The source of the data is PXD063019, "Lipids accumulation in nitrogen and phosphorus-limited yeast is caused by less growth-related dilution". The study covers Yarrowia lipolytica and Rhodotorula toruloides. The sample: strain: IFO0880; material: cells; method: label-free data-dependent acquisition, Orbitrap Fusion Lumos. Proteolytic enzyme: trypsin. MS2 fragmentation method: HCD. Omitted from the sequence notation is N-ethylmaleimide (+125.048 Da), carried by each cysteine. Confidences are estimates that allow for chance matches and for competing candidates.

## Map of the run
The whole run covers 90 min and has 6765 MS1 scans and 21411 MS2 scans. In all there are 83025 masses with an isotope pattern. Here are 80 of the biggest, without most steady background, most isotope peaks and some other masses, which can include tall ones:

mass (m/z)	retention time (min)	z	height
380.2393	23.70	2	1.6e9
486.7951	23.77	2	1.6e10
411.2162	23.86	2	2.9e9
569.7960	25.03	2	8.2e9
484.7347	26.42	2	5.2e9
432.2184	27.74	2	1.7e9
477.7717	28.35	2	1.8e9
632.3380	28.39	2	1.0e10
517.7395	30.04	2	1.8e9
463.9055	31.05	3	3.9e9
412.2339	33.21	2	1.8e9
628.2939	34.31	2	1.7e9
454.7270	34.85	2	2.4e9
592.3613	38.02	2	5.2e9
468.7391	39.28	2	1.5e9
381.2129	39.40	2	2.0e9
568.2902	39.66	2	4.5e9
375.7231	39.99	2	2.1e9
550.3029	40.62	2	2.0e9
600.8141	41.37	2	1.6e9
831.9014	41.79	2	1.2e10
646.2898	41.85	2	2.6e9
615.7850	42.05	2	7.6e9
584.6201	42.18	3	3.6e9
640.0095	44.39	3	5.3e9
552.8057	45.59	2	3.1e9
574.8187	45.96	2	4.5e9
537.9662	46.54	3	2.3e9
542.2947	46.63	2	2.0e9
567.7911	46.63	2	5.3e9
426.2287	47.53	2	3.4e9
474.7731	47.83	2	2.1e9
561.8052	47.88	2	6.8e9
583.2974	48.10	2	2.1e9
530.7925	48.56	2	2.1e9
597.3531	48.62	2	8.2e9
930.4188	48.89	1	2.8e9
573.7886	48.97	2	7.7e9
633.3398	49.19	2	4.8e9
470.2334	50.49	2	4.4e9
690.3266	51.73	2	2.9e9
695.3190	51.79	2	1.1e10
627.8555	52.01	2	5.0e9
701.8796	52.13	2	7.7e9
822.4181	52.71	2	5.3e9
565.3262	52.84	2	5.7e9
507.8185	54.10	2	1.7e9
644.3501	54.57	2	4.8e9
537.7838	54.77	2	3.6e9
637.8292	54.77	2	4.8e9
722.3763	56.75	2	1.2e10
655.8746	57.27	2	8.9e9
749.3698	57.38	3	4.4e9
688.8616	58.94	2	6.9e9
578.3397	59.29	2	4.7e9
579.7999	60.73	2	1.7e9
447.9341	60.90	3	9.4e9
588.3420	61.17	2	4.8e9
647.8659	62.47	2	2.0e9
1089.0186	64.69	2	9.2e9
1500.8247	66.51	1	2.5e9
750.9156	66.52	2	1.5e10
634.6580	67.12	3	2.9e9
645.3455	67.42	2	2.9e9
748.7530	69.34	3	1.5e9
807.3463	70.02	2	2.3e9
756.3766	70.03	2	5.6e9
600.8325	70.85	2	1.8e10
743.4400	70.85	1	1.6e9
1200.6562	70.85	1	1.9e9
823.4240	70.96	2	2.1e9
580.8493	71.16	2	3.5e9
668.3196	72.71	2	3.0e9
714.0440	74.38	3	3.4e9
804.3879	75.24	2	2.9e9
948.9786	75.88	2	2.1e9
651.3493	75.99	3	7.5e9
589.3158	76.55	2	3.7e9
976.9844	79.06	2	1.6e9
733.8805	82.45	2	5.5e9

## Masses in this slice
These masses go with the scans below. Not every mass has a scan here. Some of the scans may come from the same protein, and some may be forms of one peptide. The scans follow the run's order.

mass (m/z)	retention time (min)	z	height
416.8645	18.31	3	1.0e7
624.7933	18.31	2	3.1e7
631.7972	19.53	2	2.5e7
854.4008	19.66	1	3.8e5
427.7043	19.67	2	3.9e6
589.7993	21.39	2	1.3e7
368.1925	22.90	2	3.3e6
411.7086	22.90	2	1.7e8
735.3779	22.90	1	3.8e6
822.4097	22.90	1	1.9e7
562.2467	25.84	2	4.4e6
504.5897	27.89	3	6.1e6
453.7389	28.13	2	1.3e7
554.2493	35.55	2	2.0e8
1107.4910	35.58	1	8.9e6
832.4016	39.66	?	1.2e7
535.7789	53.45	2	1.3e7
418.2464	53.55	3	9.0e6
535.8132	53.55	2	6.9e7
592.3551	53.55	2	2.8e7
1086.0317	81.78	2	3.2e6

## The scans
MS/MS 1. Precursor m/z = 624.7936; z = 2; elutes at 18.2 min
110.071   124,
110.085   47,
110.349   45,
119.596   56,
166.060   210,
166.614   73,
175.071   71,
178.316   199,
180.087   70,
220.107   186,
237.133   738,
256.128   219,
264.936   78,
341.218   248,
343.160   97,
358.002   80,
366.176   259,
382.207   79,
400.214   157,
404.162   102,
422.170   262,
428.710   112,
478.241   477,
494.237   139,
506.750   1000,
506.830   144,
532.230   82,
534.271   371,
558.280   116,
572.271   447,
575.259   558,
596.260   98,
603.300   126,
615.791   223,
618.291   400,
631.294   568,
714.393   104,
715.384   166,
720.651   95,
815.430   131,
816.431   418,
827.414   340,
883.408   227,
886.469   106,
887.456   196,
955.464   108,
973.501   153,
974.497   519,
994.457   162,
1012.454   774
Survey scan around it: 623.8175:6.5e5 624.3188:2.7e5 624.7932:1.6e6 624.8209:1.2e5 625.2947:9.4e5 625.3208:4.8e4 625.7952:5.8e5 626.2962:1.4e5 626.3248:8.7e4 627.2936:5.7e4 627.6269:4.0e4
Likeliest peptide: VHEGAHPVQGMS, 0.99
Fragment ions:
immonium H 110.071
b_2 237.133
b_3 366.176
internal PVQG 382.207
y_4-H2O 404.162
y_4 422.170
b_9(2+) 478.241
b_5 494.237
b_10(2+) 506.750
b_11(2+) 572.271
y_11(2+) 575.259
a_6 603.300
prec-H2O(2+) 615.791
y_6 618.291
b_6 631.294
b_8 827.414
y_9 883.408
b_9 955.464
y_10 1012.454

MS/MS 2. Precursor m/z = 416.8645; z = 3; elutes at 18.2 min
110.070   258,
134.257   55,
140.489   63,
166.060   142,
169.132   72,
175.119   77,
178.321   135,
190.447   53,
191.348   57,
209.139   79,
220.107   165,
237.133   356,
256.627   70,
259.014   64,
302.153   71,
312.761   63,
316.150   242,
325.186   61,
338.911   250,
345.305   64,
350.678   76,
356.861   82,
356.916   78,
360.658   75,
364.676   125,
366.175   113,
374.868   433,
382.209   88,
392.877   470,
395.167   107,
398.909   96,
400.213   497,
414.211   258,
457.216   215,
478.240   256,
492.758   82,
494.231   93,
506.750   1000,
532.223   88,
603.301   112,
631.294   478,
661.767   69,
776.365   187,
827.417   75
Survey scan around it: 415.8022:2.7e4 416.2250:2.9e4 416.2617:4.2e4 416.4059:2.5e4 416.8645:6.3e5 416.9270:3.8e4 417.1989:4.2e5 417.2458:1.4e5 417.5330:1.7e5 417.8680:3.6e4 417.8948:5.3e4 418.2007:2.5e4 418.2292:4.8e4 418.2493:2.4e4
The same neutral mass as scan 1, at another charge and at about the same time. Shared peaks include that scan's b_2, b_3, b_5, b_6, b_8, b_9(2+) and b_10(2+).
Likeliest peptide: VHEGAHPVQGMS, 0.99
Fragment ions:
immonium H 110.070
a_2 209.139
b_2 237.133
b_6(2+) 316.150
internal PVQ 325.186
b_7(2+) 364.676
b_3 366.175
internal PVQG 382.209
internal HEGA 395.167
b_8(2+) 414.211
b_9(2+) 478.240
b_5 494.231
b_10(2+) 506.750
a_6 603.301
b_6 631.294
b_8 827.417

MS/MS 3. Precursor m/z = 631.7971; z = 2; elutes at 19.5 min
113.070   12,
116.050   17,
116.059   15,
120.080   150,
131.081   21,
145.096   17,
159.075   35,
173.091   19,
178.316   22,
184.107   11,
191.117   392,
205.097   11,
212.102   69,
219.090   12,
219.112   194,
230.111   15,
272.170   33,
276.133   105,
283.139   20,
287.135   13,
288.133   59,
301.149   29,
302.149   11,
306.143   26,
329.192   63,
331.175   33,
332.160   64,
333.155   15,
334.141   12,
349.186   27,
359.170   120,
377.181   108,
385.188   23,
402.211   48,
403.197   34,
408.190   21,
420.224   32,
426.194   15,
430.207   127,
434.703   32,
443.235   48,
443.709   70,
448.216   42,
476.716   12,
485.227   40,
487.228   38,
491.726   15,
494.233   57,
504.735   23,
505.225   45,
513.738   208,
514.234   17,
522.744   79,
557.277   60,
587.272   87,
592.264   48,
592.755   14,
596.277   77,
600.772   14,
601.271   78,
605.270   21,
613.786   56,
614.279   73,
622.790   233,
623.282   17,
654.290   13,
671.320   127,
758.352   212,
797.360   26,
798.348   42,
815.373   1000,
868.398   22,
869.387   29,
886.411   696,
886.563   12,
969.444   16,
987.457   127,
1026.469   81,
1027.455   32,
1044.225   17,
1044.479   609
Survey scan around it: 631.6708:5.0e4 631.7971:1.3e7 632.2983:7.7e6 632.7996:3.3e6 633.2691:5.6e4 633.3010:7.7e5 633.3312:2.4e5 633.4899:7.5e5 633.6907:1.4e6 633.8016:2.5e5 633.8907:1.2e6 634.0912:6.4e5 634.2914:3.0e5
Likeliest peptide: AFGTAGSNNNGPR, 0.99
Fragment ions:
immonium F 120.080
internal GT-CO 131.081
internal TA-CO 145.096
internal GT 159.075
internal TA 173.091
a_2 191.117
internal FG 205.097
internal GTA-H2O 212.102
b_2 219.112
internal GTA 230.111
y_2 272.170
b_3 276.133
internal GTAG 287.135
internal FGT-H2O 288.133
internal FGT 306.143
y_3 329.192
a_4 349.186
b_4-H2O 359.170
b_4 377.181
y_8(2+) 408.190
a_5 420.224
b_5-H2O 430.207
y_9-H2O(2+) 434.703
y_4 443.235
y_9(2+) 443.709
b_5 448.216
y_10-H2O(2+) 485.227
b_6-H2O 487.228
y_10(2+) 494.233
y_11-H2O(2+) 513.738
y_11-NH3(2+) 514.234
y_11(2+) 522.744
y_5 557.277
y_12-H2O(2+) 587.272
y_12(2+) 596.277
prec-H2O(2+) 622.790
prec-NH3(2+) 623.282
y_6-NH3 654.290
y_6 671.320
y_7 758.352
y_8-H2O 797.360
y_8-NH3 798.348
y_8 815.373
y_9-H2O 868.398
y_9-NH3 869.387
y_9 886.411
y_10-H2O 969.444
y_10 987.457
y_11-H2O 1026.469
y_11-NH3 1027.455
y_11 1044.479

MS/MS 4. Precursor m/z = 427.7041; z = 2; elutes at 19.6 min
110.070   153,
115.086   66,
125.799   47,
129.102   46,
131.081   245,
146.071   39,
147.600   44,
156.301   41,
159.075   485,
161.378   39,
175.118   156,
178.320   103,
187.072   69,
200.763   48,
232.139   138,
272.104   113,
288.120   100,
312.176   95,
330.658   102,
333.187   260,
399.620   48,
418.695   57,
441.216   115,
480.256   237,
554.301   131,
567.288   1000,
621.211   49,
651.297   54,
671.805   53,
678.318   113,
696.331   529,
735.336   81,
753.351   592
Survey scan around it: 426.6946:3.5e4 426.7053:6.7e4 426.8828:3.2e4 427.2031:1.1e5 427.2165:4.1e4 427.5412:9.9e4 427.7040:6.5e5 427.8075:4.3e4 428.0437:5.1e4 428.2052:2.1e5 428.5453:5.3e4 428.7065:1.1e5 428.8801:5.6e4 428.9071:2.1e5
Likeliest peptide: TGESFTGR, 0.99
Fragment ions:
a_2 131.081
b_2 159.075
y_1 175.118
internal GE 187.072
y_2 232.139
b_3 288.120
y_3 333.187
prec-H2O(2+) 418.695
y_4 480.256
y_5 567.288
y_6-H2O 678.318
y_6 696.331
y_7-H2O 735.336
y_7 753.351

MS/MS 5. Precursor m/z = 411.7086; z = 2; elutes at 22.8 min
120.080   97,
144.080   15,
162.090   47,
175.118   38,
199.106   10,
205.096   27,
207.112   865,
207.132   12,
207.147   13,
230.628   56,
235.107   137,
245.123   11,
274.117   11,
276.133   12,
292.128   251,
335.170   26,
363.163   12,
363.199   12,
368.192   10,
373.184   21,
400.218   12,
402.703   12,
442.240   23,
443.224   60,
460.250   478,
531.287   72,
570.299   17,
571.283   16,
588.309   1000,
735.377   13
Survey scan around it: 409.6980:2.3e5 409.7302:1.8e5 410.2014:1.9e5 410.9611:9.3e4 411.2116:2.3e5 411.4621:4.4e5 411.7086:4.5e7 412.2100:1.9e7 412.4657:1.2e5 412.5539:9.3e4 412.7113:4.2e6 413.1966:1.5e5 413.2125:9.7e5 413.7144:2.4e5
Likeliest peptide: SFGAPTSR, 0.99
Fragment ions:
immonium F 120.080
y_1 175.118
internal PT 199.106
internal FG 205.096
a_2 207.112
y_4(2+) 230.628
b_2 235.107
y_2-NH3 245.123
b_3-H2O 274.117
internal FGA 276.133
b_3 292.128
a_4 335.170
b_4 363.163
y_3 363.199
y_7(2+) 368.192
internal FGAP 373.184
prec-H2O(2+) 402.703
y_4-H2O 442.240
y_4-NH3 443.224
y_4 460.250
y_5 531.287
y_6-H2O 570.299
y_6-NH3 571.283
y_6 588.309
y_7 735.377

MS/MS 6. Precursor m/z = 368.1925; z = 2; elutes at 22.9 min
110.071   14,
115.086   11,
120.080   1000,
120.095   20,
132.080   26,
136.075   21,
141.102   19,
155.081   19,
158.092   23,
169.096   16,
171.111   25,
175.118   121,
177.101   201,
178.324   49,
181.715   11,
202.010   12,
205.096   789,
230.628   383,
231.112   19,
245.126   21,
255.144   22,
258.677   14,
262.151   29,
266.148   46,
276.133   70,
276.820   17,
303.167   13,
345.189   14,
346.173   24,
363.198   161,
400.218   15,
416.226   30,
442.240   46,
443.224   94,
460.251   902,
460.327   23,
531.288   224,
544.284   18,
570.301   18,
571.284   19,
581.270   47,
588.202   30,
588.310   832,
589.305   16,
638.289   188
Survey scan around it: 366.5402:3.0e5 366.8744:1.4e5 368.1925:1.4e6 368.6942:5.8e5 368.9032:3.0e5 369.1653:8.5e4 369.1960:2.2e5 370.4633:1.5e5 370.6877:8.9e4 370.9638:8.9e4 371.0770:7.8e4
Compared with scan 5, this peptide measures about 87.03 Da lighter. The two peak together, so the shorter may have broken off the longer in the ion source. Recurring here: that scan's y_1, y_3, y_4, y_4(2+), y_5 and y_6. Shifted by that mass: that scan's b_3 to 205.096 (b_2 here), b_4 to 276.133 (b_3 here).
Likeliest peptide: FGAPTSR, 0.99
Fragment ions:
immonium F 120.080
internal AP-CO 141.102
y_1-NH3 158.092
internal AP 169.096
y_1 175.118
a_2 177.101
b_2 205.096
y_4(2+) 230.628
y_2-NH3 245.126
y_2 262.151
y_5(2+) 266.148
b_3 276.133
y_3-H2O 345.189
y_3-NH3 346.173
y_3 363.198
y_4-H2O 442.240
y_4-NH3 443.224
y_4 460.251
y_5 531.288
y_6-H2O 570.301
y_6-NH3 571.284
y_6 588.310

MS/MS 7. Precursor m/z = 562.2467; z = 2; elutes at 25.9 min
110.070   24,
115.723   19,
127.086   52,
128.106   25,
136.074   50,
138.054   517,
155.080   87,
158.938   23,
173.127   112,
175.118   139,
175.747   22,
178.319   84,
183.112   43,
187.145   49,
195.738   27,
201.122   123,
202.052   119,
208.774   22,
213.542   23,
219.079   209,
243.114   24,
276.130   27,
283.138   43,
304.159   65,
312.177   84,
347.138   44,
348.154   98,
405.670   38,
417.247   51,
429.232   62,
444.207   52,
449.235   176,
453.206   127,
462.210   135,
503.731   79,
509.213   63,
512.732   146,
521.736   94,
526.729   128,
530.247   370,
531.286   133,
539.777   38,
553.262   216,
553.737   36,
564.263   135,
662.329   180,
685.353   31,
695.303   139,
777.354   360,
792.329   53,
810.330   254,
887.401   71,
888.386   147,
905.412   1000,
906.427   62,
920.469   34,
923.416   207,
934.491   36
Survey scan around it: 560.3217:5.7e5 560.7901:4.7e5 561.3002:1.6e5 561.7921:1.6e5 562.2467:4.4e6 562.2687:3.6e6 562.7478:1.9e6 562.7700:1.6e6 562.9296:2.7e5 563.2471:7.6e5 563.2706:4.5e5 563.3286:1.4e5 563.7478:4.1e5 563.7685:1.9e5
Likeliest peptide: AM(ox)QDMNLER, 0.99
Fragment ions:
b_2-CH4SO 155.080
y_1 175.118
b_2 219.079
b_3-CH4SO 283.138
y_2 304.159
b_3 347.138
y_3 417.247
y_7-H2O(2+) 444.207
y_7(2+) 453.206
y_8(2+) 526.729
prec-CH4SO(2+) 530.247
y_4 531.286
prec-NH3(2+) 553.737
y_5 662.329
y_6 777.354
y_7-H2O 887.401
y_7-NH3 888.386
y_7 905.412

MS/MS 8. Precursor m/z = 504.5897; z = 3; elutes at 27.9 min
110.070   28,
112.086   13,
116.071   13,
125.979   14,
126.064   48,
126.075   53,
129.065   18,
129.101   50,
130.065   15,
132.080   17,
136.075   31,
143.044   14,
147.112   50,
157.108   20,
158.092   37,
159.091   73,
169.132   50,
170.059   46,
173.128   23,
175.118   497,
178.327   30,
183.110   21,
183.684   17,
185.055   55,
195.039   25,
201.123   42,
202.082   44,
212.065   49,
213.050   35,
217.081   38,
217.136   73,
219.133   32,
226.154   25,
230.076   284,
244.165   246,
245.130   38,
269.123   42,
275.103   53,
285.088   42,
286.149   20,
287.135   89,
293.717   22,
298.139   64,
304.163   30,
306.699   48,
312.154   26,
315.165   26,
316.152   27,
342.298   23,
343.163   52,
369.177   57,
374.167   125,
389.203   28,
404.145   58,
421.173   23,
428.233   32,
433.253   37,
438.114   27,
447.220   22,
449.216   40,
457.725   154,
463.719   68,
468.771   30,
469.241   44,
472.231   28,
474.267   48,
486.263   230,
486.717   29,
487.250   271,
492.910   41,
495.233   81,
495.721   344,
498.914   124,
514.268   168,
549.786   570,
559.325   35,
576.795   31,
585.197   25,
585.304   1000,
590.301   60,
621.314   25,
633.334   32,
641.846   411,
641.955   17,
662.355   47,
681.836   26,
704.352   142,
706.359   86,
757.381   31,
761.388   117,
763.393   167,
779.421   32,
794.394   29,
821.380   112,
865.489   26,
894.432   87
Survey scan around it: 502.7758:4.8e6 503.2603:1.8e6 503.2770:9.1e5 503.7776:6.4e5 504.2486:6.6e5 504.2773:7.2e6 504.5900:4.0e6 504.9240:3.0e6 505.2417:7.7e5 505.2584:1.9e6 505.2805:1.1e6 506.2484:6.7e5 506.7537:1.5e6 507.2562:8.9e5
Likeliest peptide: DNLAAIHDETTRR, 0.99
Fragment ions:
immonium H 110.070
immonium R-NH3 112.086
y_1-H2O 157.108
y_1-NH3 158.092
y_1 175.118
a_2 202.082
b_2-H2O 212.065
b_2-NH3 213.050
b_2 230.076
a_3 315.165
b_3 343.163
y_6(2+) 389.203
y_11(3+) 428.233
y_7-NH3(2+) 449.216
y_7(2+) 457.725
prec-NH3(3+) 498.914
y_8(2+) 514.268
y_9(2+) 549.786
y_10-NH3(2+) 576.795
y_10(2+) 585.304
y_11-NH3(2+) 633.334
y_11(2+) 641.846
y_5 662.355

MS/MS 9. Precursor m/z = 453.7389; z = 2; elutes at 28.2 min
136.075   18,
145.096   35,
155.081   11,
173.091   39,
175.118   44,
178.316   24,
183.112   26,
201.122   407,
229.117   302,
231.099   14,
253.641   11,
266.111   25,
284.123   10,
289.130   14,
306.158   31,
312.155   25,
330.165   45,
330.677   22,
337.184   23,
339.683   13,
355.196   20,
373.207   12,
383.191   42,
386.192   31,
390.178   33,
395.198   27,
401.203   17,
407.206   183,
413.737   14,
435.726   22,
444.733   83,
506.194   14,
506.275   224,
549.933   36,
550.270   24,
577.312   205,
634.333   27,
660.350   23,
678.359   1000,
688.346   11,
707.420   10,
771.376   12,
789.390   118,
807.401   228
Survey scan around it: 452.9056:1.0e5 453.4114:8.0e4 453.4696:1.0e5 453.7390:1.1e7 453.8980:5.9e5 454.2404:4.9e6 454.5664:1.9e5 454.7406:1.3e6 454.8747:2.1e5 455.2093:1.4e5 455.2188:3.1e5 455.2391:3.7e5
Likeliest peptide: VETAVTMR, 0.99
Fragment ions:
internal TA-CO 145.096
internal TA-H2O 155.081
internal TA 173.091
y_1 175.118
a_2 201.122
b_2 229.117
internal ET 231.099
y_4(2+) 253.641
y_2-NH3 289.130
y_2 306.158
b_3-H2O 312.155
b_3 330.165
y_6-H2O(2+) 330.677
y_6(2+) 339.683
a_4 373.207
b_4-H2O 383.191
y_3-NH3 390.178
y_7-H2O(2+) 395.198
b_4 401.203
y_3 407.206
prec-H2O(2+) 444.733
y_4 506.275
y_5 577.312
y_6-H2O 660.350
y_6 678.359
y_7-H2O 789.390
y_7 807.401

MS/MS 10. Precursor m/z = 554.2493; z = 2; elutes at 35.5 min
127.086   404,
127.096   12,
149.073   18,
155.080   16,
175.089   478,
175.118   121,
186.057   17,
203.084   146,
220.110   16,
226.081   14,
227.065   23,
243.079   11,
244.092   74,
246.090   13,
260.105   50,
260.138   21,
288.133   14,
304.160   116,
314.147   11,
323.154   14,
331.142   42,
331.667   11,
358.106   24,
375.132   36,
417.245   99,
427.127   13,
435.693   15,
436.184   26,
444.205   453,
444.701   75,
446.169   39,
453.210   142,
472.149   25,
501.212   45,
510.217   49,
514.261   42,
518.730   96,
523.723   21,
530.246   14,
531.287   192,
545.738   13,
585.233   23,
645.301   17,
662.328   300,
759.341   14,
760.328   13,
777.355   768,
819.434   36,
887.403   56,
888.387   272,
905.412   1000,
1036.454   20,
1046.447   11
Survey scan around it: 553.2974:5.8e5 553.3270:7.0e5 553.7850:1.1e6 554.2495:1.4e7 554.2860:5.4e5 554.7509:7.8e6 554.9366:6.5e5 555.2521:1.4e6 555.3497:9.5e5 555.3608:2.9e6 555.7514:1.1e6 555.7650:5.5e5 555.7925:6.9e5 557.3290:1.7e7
Compared with scan 7, the neutral mass is about 15.99 Da lighter. Recurring here: scan 7's y_1, y_2, y_3, y_4, y_5, y_6, y_7 and y_7(2+). Shifted by that mass, divided by the ion's charge: scan 7's b_2 to 203.084, b_3 to 331.142, y_8(2+) to 518.730.
Likeliest peptide: AMQDMNLER, 0.99
Fragment ions:
a_2 175.089
y_1 175.118
b_2 203.084
internal QD 244.092
internal MN 246.090
internal MQ 260.105
y_2 304.160
y_5-NH3(2+) 323.154
b_3 331.142
y_5(2+) 331.667
internal MQD 375.132
y_3 417.245
y_7-H2O(2+) 444.205
y_7-NH3(2+) 444.701
b_4 446.169
y_7(2+) 453.210
y_8-NH3(2+) 510.217
y_4-NH3 514.261
y_8(2+) 518.730
y_4 531.287
prec-NH3(2+) 545.738
y_5-NH3 645.301
y_5 662.328
y_6-H2O 759.341
y_6-NH3 760.328
y_6 777.355
y_7-H2O 887.403
y_7-NH3 888.387
y_7 905.412
y_8 1036.454

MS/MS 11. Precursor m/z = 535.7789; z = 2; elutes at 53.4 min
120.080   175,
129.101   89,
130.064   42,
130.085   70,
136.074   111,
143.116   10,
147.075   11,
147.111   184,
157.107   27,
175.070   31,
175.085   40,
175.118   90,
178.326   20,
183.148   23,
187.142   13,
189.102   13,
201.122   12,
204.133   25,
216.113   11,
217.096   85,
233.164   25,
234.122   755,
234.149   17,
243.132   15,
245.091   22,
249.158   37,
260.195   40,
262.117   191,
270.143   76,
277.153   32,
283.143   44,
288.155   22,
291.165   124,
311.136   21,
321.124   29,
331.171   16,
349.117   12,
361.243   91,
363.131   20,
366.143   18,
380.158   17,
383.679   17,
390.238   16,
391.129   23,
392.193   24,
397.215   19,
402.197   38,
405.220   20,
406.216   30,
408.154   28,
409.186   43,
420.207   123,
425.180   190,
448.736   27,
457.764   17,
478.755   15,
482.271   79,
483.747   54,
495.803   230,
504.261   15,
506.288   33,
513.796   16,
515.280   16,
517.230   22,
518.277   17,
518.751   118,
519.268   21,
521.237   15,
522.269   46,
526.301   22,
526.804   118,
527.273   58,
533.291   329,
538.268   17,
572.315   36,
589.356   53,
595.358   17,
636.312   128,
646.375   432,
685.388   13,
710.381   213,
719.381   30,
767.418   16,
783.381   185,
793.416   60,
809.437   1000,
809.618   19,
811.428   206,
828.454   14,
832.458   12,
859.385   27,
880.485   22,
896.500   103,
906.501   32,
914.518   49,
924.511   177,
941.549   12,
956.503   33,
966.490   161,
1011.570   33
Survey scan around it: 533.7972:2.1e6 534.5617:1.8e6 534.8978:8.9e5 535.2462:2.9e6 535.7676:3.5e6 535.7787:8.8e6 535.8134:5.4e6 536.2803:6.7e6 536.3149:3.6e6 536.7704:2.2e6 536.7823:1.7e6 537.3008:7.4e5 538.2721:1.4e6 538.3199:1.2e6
Likeliest peptide: NFYIIESGK, 0.99
Fragment ions:
immonium F 120.080
y_1-H2O 129.101
y_1-NH3 130.085
immonium Y 136.074
y_1 147.111
y_2 204.133
a_2 234.122
internal IE 243.132
b_2-NH3 245.091
internal YI-CO 249.158
b_2 262.117
internal YI 277.153
internal FY-CO 283.143
y_3 291.165
internal FY 311.136
internal YII 390.238
y_4-H2O 402.197
y_7(2+) 405.220
b_3-NH3 408.154
y_4 420.207
b_3 425.180
y_8(2+) 478.755
y_5-H2O 515.280
b_4-NH3 521.237
y_5 533.291
b_4 538.268
y_6 646.375
y_7 809.437
y_8 956.503
Probably co-isolated: SSLFNIM(ox)SR, charge 2, m/z 535.77; its peaks: b_2 175.070, y_1 175.118, b_3 288.155, y_3 409.186, y_4 522.269, y_5 636.312, y_6 783.381

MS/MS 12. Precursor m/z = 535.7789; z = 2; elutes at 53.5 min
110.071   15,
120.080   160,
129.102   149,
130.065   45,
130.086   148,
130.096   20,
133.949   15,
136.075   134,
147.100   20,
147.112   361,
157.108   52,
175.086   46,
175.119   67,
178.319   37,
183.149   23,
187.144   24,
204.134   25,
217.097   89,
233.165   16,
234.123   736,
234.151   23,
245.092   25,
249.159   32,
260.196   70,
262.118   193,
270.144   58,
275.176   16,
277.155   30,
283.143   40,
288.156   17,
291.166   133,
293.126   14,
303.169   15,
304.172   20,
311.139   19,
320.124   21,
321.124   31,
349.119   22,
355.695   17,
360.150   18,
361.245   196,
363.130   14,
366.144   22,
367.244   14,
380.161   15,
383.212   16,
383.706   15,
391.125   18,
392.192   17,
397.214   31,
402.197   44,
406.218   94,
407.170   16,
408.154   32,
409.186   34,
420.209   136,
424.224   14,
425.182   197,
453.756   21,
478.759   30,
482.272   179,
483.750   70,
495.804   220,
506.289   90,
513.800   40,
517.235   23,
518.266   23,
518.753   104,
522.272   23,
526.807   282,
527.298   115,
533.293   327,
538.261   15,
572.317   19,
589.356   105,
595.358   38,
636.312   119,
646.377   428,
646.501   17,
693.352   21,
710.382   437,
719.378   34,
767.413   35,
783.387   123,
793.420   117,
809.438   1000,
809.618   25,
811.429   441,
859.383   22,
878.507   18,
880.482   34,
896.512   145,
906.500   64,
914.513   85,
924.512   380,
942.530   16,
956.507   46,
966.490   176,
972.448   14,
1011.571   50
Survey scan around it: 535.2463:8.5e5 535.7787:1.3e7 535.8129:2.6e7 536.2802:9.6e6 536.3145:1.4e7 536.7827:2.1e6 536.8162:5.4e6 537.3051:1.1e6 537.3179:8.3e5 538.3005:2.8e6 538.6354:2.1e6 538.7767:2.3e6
The same precursor as scan 11 and at about the same time. The peaks in common include scan 11's y_2, y_3, y_4, y_5, y_6, y_7, y_8 and y_8(2+).
Likeliest peptide: NFYIIESGK, 0.99
Fragment ions:
immonium F 120.080
y_1-H2O 129.102
y_1-NH3 130.086
immonium Y 136.075
y_1 147.112
y_2 204.134
a_2 234.123
b_2-NH3 245.092
internal YI-CO 249.159
b_2 262.118
internal YI 277.155
internal FY-CO 283.143
y_3 291.166
internal FY 311.139
y_4-H2O 402.197
b_3-H2O 407.170
b_3-NH3 408.154
y_4 420.209
internal FYI 424.224
b_3 425.182
y_8(2+) 478.759
y_5 533.293
b_4 538.261
y_6 646.377
y_7 809.438
y_8 956.507
Probably co-isolated: SSLFNIM(ox)SR, charge 2, m/z 535.77; its peaks: y_1 175.119, b_3 288.156, y_3 409.186, y_4 522.272, y_5 636.312

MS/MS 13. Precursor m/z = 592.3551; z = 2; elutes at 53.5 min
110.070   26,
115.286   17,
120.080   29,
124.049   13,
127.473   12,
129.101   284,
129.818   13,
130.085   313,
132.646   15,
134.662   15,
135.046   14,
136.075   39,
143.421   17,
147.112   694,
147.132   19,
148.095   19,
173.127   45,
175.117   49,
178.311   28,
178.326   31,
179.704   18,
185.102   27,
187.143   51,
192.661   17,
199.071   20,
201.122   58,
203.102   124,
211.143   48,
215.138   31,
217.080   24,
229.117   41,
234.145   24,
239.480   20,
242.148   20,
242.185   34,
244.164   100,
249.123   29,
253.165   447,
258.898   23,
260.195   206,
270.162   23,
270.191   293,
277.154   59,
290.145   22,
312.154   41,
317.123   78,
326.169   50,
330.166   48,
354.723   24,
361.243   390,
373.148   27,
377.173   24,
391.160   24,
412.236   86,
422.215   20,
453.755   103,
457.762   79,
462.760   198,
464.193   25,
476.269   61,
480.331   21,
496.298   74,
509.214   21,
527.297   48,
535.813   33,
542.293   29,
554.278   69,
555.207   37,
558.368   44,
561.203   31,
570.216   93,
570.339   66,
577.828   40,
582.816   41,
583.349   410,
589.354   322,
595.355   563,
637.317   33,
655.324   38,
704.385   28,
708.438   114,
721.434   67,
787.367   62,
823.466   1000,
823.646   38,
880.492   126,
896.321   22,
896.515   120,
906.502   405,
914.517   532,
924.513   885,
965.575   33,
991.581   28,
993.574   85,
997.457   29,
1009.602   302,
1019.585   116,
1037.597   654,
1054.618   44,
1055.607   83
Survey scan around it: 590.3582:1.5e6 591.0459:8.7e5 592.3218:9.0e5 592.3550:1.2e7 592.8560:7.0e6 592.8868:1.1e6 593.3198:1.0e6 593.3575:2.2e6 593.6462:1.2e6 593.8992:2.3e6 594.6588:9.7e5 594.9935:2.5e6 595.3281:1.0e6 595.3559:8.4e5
Likeliest peptide: IRPLDIDTIK, 0.99
Fragment ions:
y_1-H2O 129.101
y_1-NH3 130.085
y_1 147.112
internal TI-CO 187.143
internal DT-H2O 199.071
internal LD-CO 201.122
internal PL 211.143
internal TI 215.138
internal DT 217.080
internal LD 229.117
y_2-H2O 242.185
b_2-NH3 253.165
y_2 260.195
b_2 270.191
internal IDT-H2O 312.154
internal PLD 326.169
internal IDT 330.166
b_6(2+) 354.723
y_3 361.243
b_7(2+) 412.236
b_8-H2O(2+) 453.755
y_8(2+) 457.762
b_8(2+) 462.760
y_4 476.269
b_4 480.331
y_9-NH3(2+) 527.297
y_9(2+) 535.813
internal PLDID 554.278
prec-H2O(2+) 583.349
y_5 589.354
b_5 595.355
internal PLDIDT 655.324
y_6 704.385
b_6 708.438
b_7 823.466
a_8 896.515
b_8-H2O 906.502
y_8 914.517
b_8 924.513
a_9 1009.602
b_9-H2O 1019.585
b_9 1037.597

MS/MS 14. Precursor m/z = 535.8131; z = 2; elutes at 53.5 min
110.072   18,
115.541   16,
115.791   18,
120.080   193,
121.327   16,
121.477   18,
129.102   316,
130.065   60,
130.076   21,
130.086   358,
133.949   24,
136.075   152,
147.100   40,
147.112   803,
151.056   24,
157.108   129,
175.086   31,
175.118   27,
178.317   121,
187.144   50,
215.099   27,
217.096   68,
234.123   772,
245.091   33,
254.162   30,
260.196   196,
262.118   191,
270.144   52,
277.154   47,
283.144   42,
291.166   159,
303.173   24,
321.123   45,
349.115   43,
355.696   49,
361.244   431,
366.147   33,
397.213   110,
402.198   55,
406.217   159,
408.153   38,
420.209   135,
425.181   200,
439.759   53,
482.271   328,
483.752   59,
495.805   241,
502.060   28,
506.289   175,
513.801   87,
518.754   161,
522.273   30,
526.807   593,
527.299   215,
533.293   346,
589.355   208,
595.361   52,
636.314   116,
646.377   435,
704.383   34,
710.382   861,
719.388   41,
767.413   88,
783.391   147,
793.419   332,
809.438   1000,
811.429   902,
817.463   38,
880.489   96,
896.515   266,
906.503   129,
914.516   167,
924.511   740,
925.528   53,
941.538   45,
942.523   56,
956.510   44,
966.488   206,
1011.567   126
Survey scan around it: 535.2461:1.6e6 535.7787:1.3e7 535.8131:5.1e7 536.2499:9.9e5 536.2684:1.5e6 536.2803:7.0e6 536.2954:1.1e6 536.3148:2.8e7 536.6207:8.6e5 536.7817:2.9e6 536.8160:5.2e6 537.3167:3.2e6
Against scan 13, the neutral mass is about 113.08 Da lighter. The two peak together, so the shorter may have broken off the longer in the ion source. Recurring here: that scan's y_1, y_2, y_3, y_5, y_6 and y_8. Shifted by that mass, divided by the ion's charge: scan 13's b_5 to 482.271 (b_4 here), b_6 to 595.361 (b_5 here), b_7 to 710.382 (b_6 here), b_7(2+) to 355.696 (b_6(2+) here), b_8 to 811.429 (b_7 here).
Likeliest peptide: RPLDIDTIK, 0.99
Fragment ions:
y_1-H2O 129.102
y_1-NH3 130.086
y_1 147.112
b_2 254.162
y_2 260.196
b_6(2+) 355.696
y_3 361.244
b_7-H2O(2+) 397.213
b_7(2+) 406.217
b_4 482.271
prec-H2O(2+) 526.807
prec-NH3(2+) 527.299
y_5 589.355
b_5 595.361
y_6 704.383
b_6 710.382
b_7-H2O 793.419
b_7 811.429
y_7 817.463
y_8-H2O 896.515
b_8-H2O 906.503
y_8 914.516
b_8 924.511

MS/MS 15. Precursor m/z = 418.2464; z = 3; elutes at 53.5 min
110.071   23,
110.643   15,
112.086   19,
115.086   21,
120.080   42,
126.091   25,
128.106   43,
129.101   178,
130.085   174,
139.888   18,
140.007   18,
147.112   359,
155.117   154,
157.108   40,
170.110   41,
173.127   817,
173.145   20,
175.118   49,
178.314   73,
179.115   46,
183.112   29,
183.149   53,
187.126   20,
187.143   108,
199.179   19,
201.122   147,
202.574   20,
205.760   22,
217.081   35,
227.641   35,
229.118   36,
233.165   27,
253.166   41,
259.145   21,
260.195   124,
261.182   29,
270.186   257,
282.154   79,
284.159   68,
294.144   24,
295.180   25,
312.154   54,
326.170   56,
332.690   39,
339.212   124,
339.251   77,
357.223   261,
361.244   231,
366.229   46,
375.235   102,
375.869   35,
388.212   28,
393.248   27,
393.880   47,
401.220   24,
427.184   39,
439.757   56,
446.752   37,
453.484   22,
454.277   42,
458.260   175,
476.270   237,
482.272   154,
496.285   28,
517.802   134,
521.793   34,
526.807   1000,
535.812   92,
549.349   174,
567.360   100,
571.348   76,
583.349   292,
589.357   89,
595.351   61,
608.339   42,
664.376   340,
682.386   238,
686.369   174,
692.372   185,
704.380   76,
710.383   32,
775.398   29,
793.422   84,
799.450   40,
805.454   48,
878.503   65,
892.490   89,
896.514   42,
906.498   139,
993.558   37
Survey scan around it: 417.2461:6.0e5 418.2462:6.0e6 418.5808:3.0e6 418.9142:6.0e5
Against scan 13, the neutral mass is about 69.02 Da heavier. The two peak together, so the shorter may have broken off the longer in the ion source. Recurring here: that scan's y_1, y_2, y_3, y_4 and y_5. Moved by the same mass, divided by the ion's charge: that scan's b_5 to 664.376 (b_6 here), b_7 to 892.490 (b_8 here), b_7(2+) to 446.752 (b_8(2+) here).
Likeliest peptide: SIRPLD(-h2o)IDTIK, 0.85
Fragment ions:
immonium R-NH3 112.086
y_1-H2O 129.101
y_1-NH3 130.085
y_1 147.112
b_3-H2O(2+) 170.110
a_2 173.127
b_3(2+) 179.115
b_2-H2O 183.112
b_2 201.122
internal DT 217.081
b_4(2+) 227.641
internal ID 229.118
y_2 260.195
y_5(2+) 295.180
b_6(2+) 332.690
b_3-H2O 339.212
b_3 357.223
y_3 361.244
y_8-H2O(2+) 439.757
b_8(2+) 446.752
b_4 454.277
y_4-H2O 458.260
y_4 476.270
y_9-H2O(2+) 517.802
y_9(2+) 526.807
b_5-H2O 549.349
b_5 567.360
y_5-H2O 571.348
y_10(2+) 583.349
y_5 589.357
b_6 664.376
y_6 686.369
y_7 799.450
y_8-H2O 878.503
b_8 892.490
y_8 896.514

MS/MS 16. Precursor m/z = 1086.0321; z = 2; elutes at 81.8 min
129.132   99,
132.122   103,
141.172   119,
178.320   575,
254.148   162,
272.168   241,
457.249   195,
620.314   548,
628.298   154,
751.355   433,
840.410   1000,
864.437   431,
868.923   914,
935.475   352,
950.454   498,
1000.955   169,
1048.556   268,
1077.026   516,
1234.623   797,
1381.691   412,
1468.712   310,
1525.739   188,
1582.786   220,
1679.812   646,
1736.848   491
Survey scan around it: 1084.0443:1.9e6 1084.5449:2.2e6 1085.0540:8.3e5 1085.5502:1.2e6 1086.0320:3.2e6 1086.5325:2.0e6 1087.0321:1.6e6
Likeliest peptide: VATYGPGGSFGELALMYNAPR, 0.99
Fragment ions:
b_3-H2O 254.148
y_2 272.168
y_4 457.249
y_5 620.314
y_6 751.355
y_16(2+) 840.410
y_7 864.437
y_17(2+) 868.923
y_8 935.475
y_18(2+) 950.454
y_9 1048.556
prec-H2O(2+) 1077.026
y_11 1234.623
y_12 1381.691
y_13 1468.712
y_14 1525.739
y_16 1679.812
y_17 1736.848

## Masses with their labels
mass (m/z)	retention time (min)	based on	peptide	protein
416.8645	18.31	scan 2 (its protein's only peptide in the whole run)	VHEGAHPVQGMS	BY PROTMAP: gi|472587548|gb|EMS25044.1| protein of GFA family [Rhodosporidium toruloides NP11] gi|647398596|emb|CDR42637.1| RHTO0S07e02432g1_1 [Rhodosporidium toruloides] (A0A0K3CH05) (rests on one peptide)
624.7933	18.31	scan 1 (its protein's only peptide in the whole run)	VHEGAHPVQGMS	BY PROTMAP: gi|472587548|gb|EMS25044.1| protein of GFA family [Rhodosporidium toruloides NP11] gi|647398596|emb|CDR42637.1| RHTO0S07e02432g1_1 [Rhodosporidium toruloides] (A0A0K3CH05) (rests on one peptide)
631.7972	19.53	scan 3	AFGTAGSNNNGPR	cAMP-dependent protein kinase regulatory subunit (A0A0K3CD72)
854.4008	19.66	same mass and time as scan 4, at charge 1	TGESFTGR	Carbamoyl phosphate synthase arginine-specific small chain (A0A0K3C8U1)
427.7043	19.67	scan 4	TGESFTGR	Carbamoyl phosphate synthase arginine-specific small chain (A0A0K3C8U1)
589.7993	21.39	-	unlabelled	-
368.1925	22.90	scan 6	FGAPTSR	Carbamoyl phosphate synthase arginine-specific small chain (A0A0K3C8U1)
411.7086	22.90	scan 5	SFGAPTSR	Carbamoyl phosphate synthase arginine-specific small chain (A0A0K3C8U1)
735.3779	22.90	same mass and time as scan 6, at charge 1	FGAPTSR	Carbamoyl phosphate synthase arginine-specific small chain (A0A0K3C8U1)
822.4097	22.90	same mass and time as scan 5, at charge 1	SFGAPTSR	Carbamoyl phosphate synthase arginine-specific small chain (A0A0K3C8U1)
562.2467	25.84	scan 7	AM(ox)QDMNLER	Vacuolar protein sorting protein VPS46 (A0A511KH29)
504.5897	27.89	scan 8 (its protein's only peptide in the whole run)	DNLAAIHDETTRR	Mus7/MMS22 family-domain containing protein (A0A0K3CN53) (rests on one peptide)
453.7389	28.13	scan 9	VETAVTMR	Vacuolar protein sorting protein VPS46 (A0A511KH29)
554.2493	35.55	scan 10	AMQDMNLER	Vacuolar protein sorting protein VPS46 (A0A511KH29)
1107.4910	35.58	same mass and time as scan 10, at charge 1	AMQDMNLER	Vacuolar protein sorting protein VPS46 (A0A511KH29)
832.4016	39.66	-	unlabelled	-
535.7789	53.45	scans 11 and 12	NFYIIESGK	cAMP-dependent protein kinase regulatory subunit (A0A0K3CD72)
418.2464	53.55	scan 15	SIRPLD(-h2o)IDTIK	Pyruvate dehydrogenase E1 component subunit beta (A0A061AJ92)
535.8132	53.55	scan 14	RPLDIDTIK	Pyruvate dehydrogenase E1 component subunit beta (A0A061AJ92)
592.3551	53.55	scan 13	IRPLDIDTIK	Pyruvate dehydrogenase E1 component subunit beta (A0A061AJ92)
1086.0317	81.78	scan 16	VATYGPGGSFGELALMYNAPR	cAMP-dependent protein kinase regulatory subunit (A0A0K3CD72)

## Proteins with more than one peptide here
- Scans 3, 11, 12 and 16: 3 peptides of cAMP-dependent protein kinase regulatory subunit (FGENESH: predicted gene_6.472, A0A0K3CD72). These scans cover residues 42-54, 323-343 and 423-431 of its 551 residues.
- Scans 4, 5 and 6: 3 peptides of Carbamoyl phosphate synthase arginine-specific small chain (FGENESH: predicted gene_3.481, A0A0K3C8U1). These scans cover residues 45-60 of its 441 residues.
- Scans 7, 9 and 10: 2 peptides of Vacuolar protein sorting protein VPS46 (Rt10032_c07g3233, A0A511KH29). These scans cover residues 80-87 and 103-111 of its 207 residues.
- Scans 13, 14 and 15: 3 peptides of Pyruvate dehydrogenase E1 component subunit beta (RHTO0S_02e11936g, A0A061AJ92). These scans cover residues 314-324 of its 404 residues.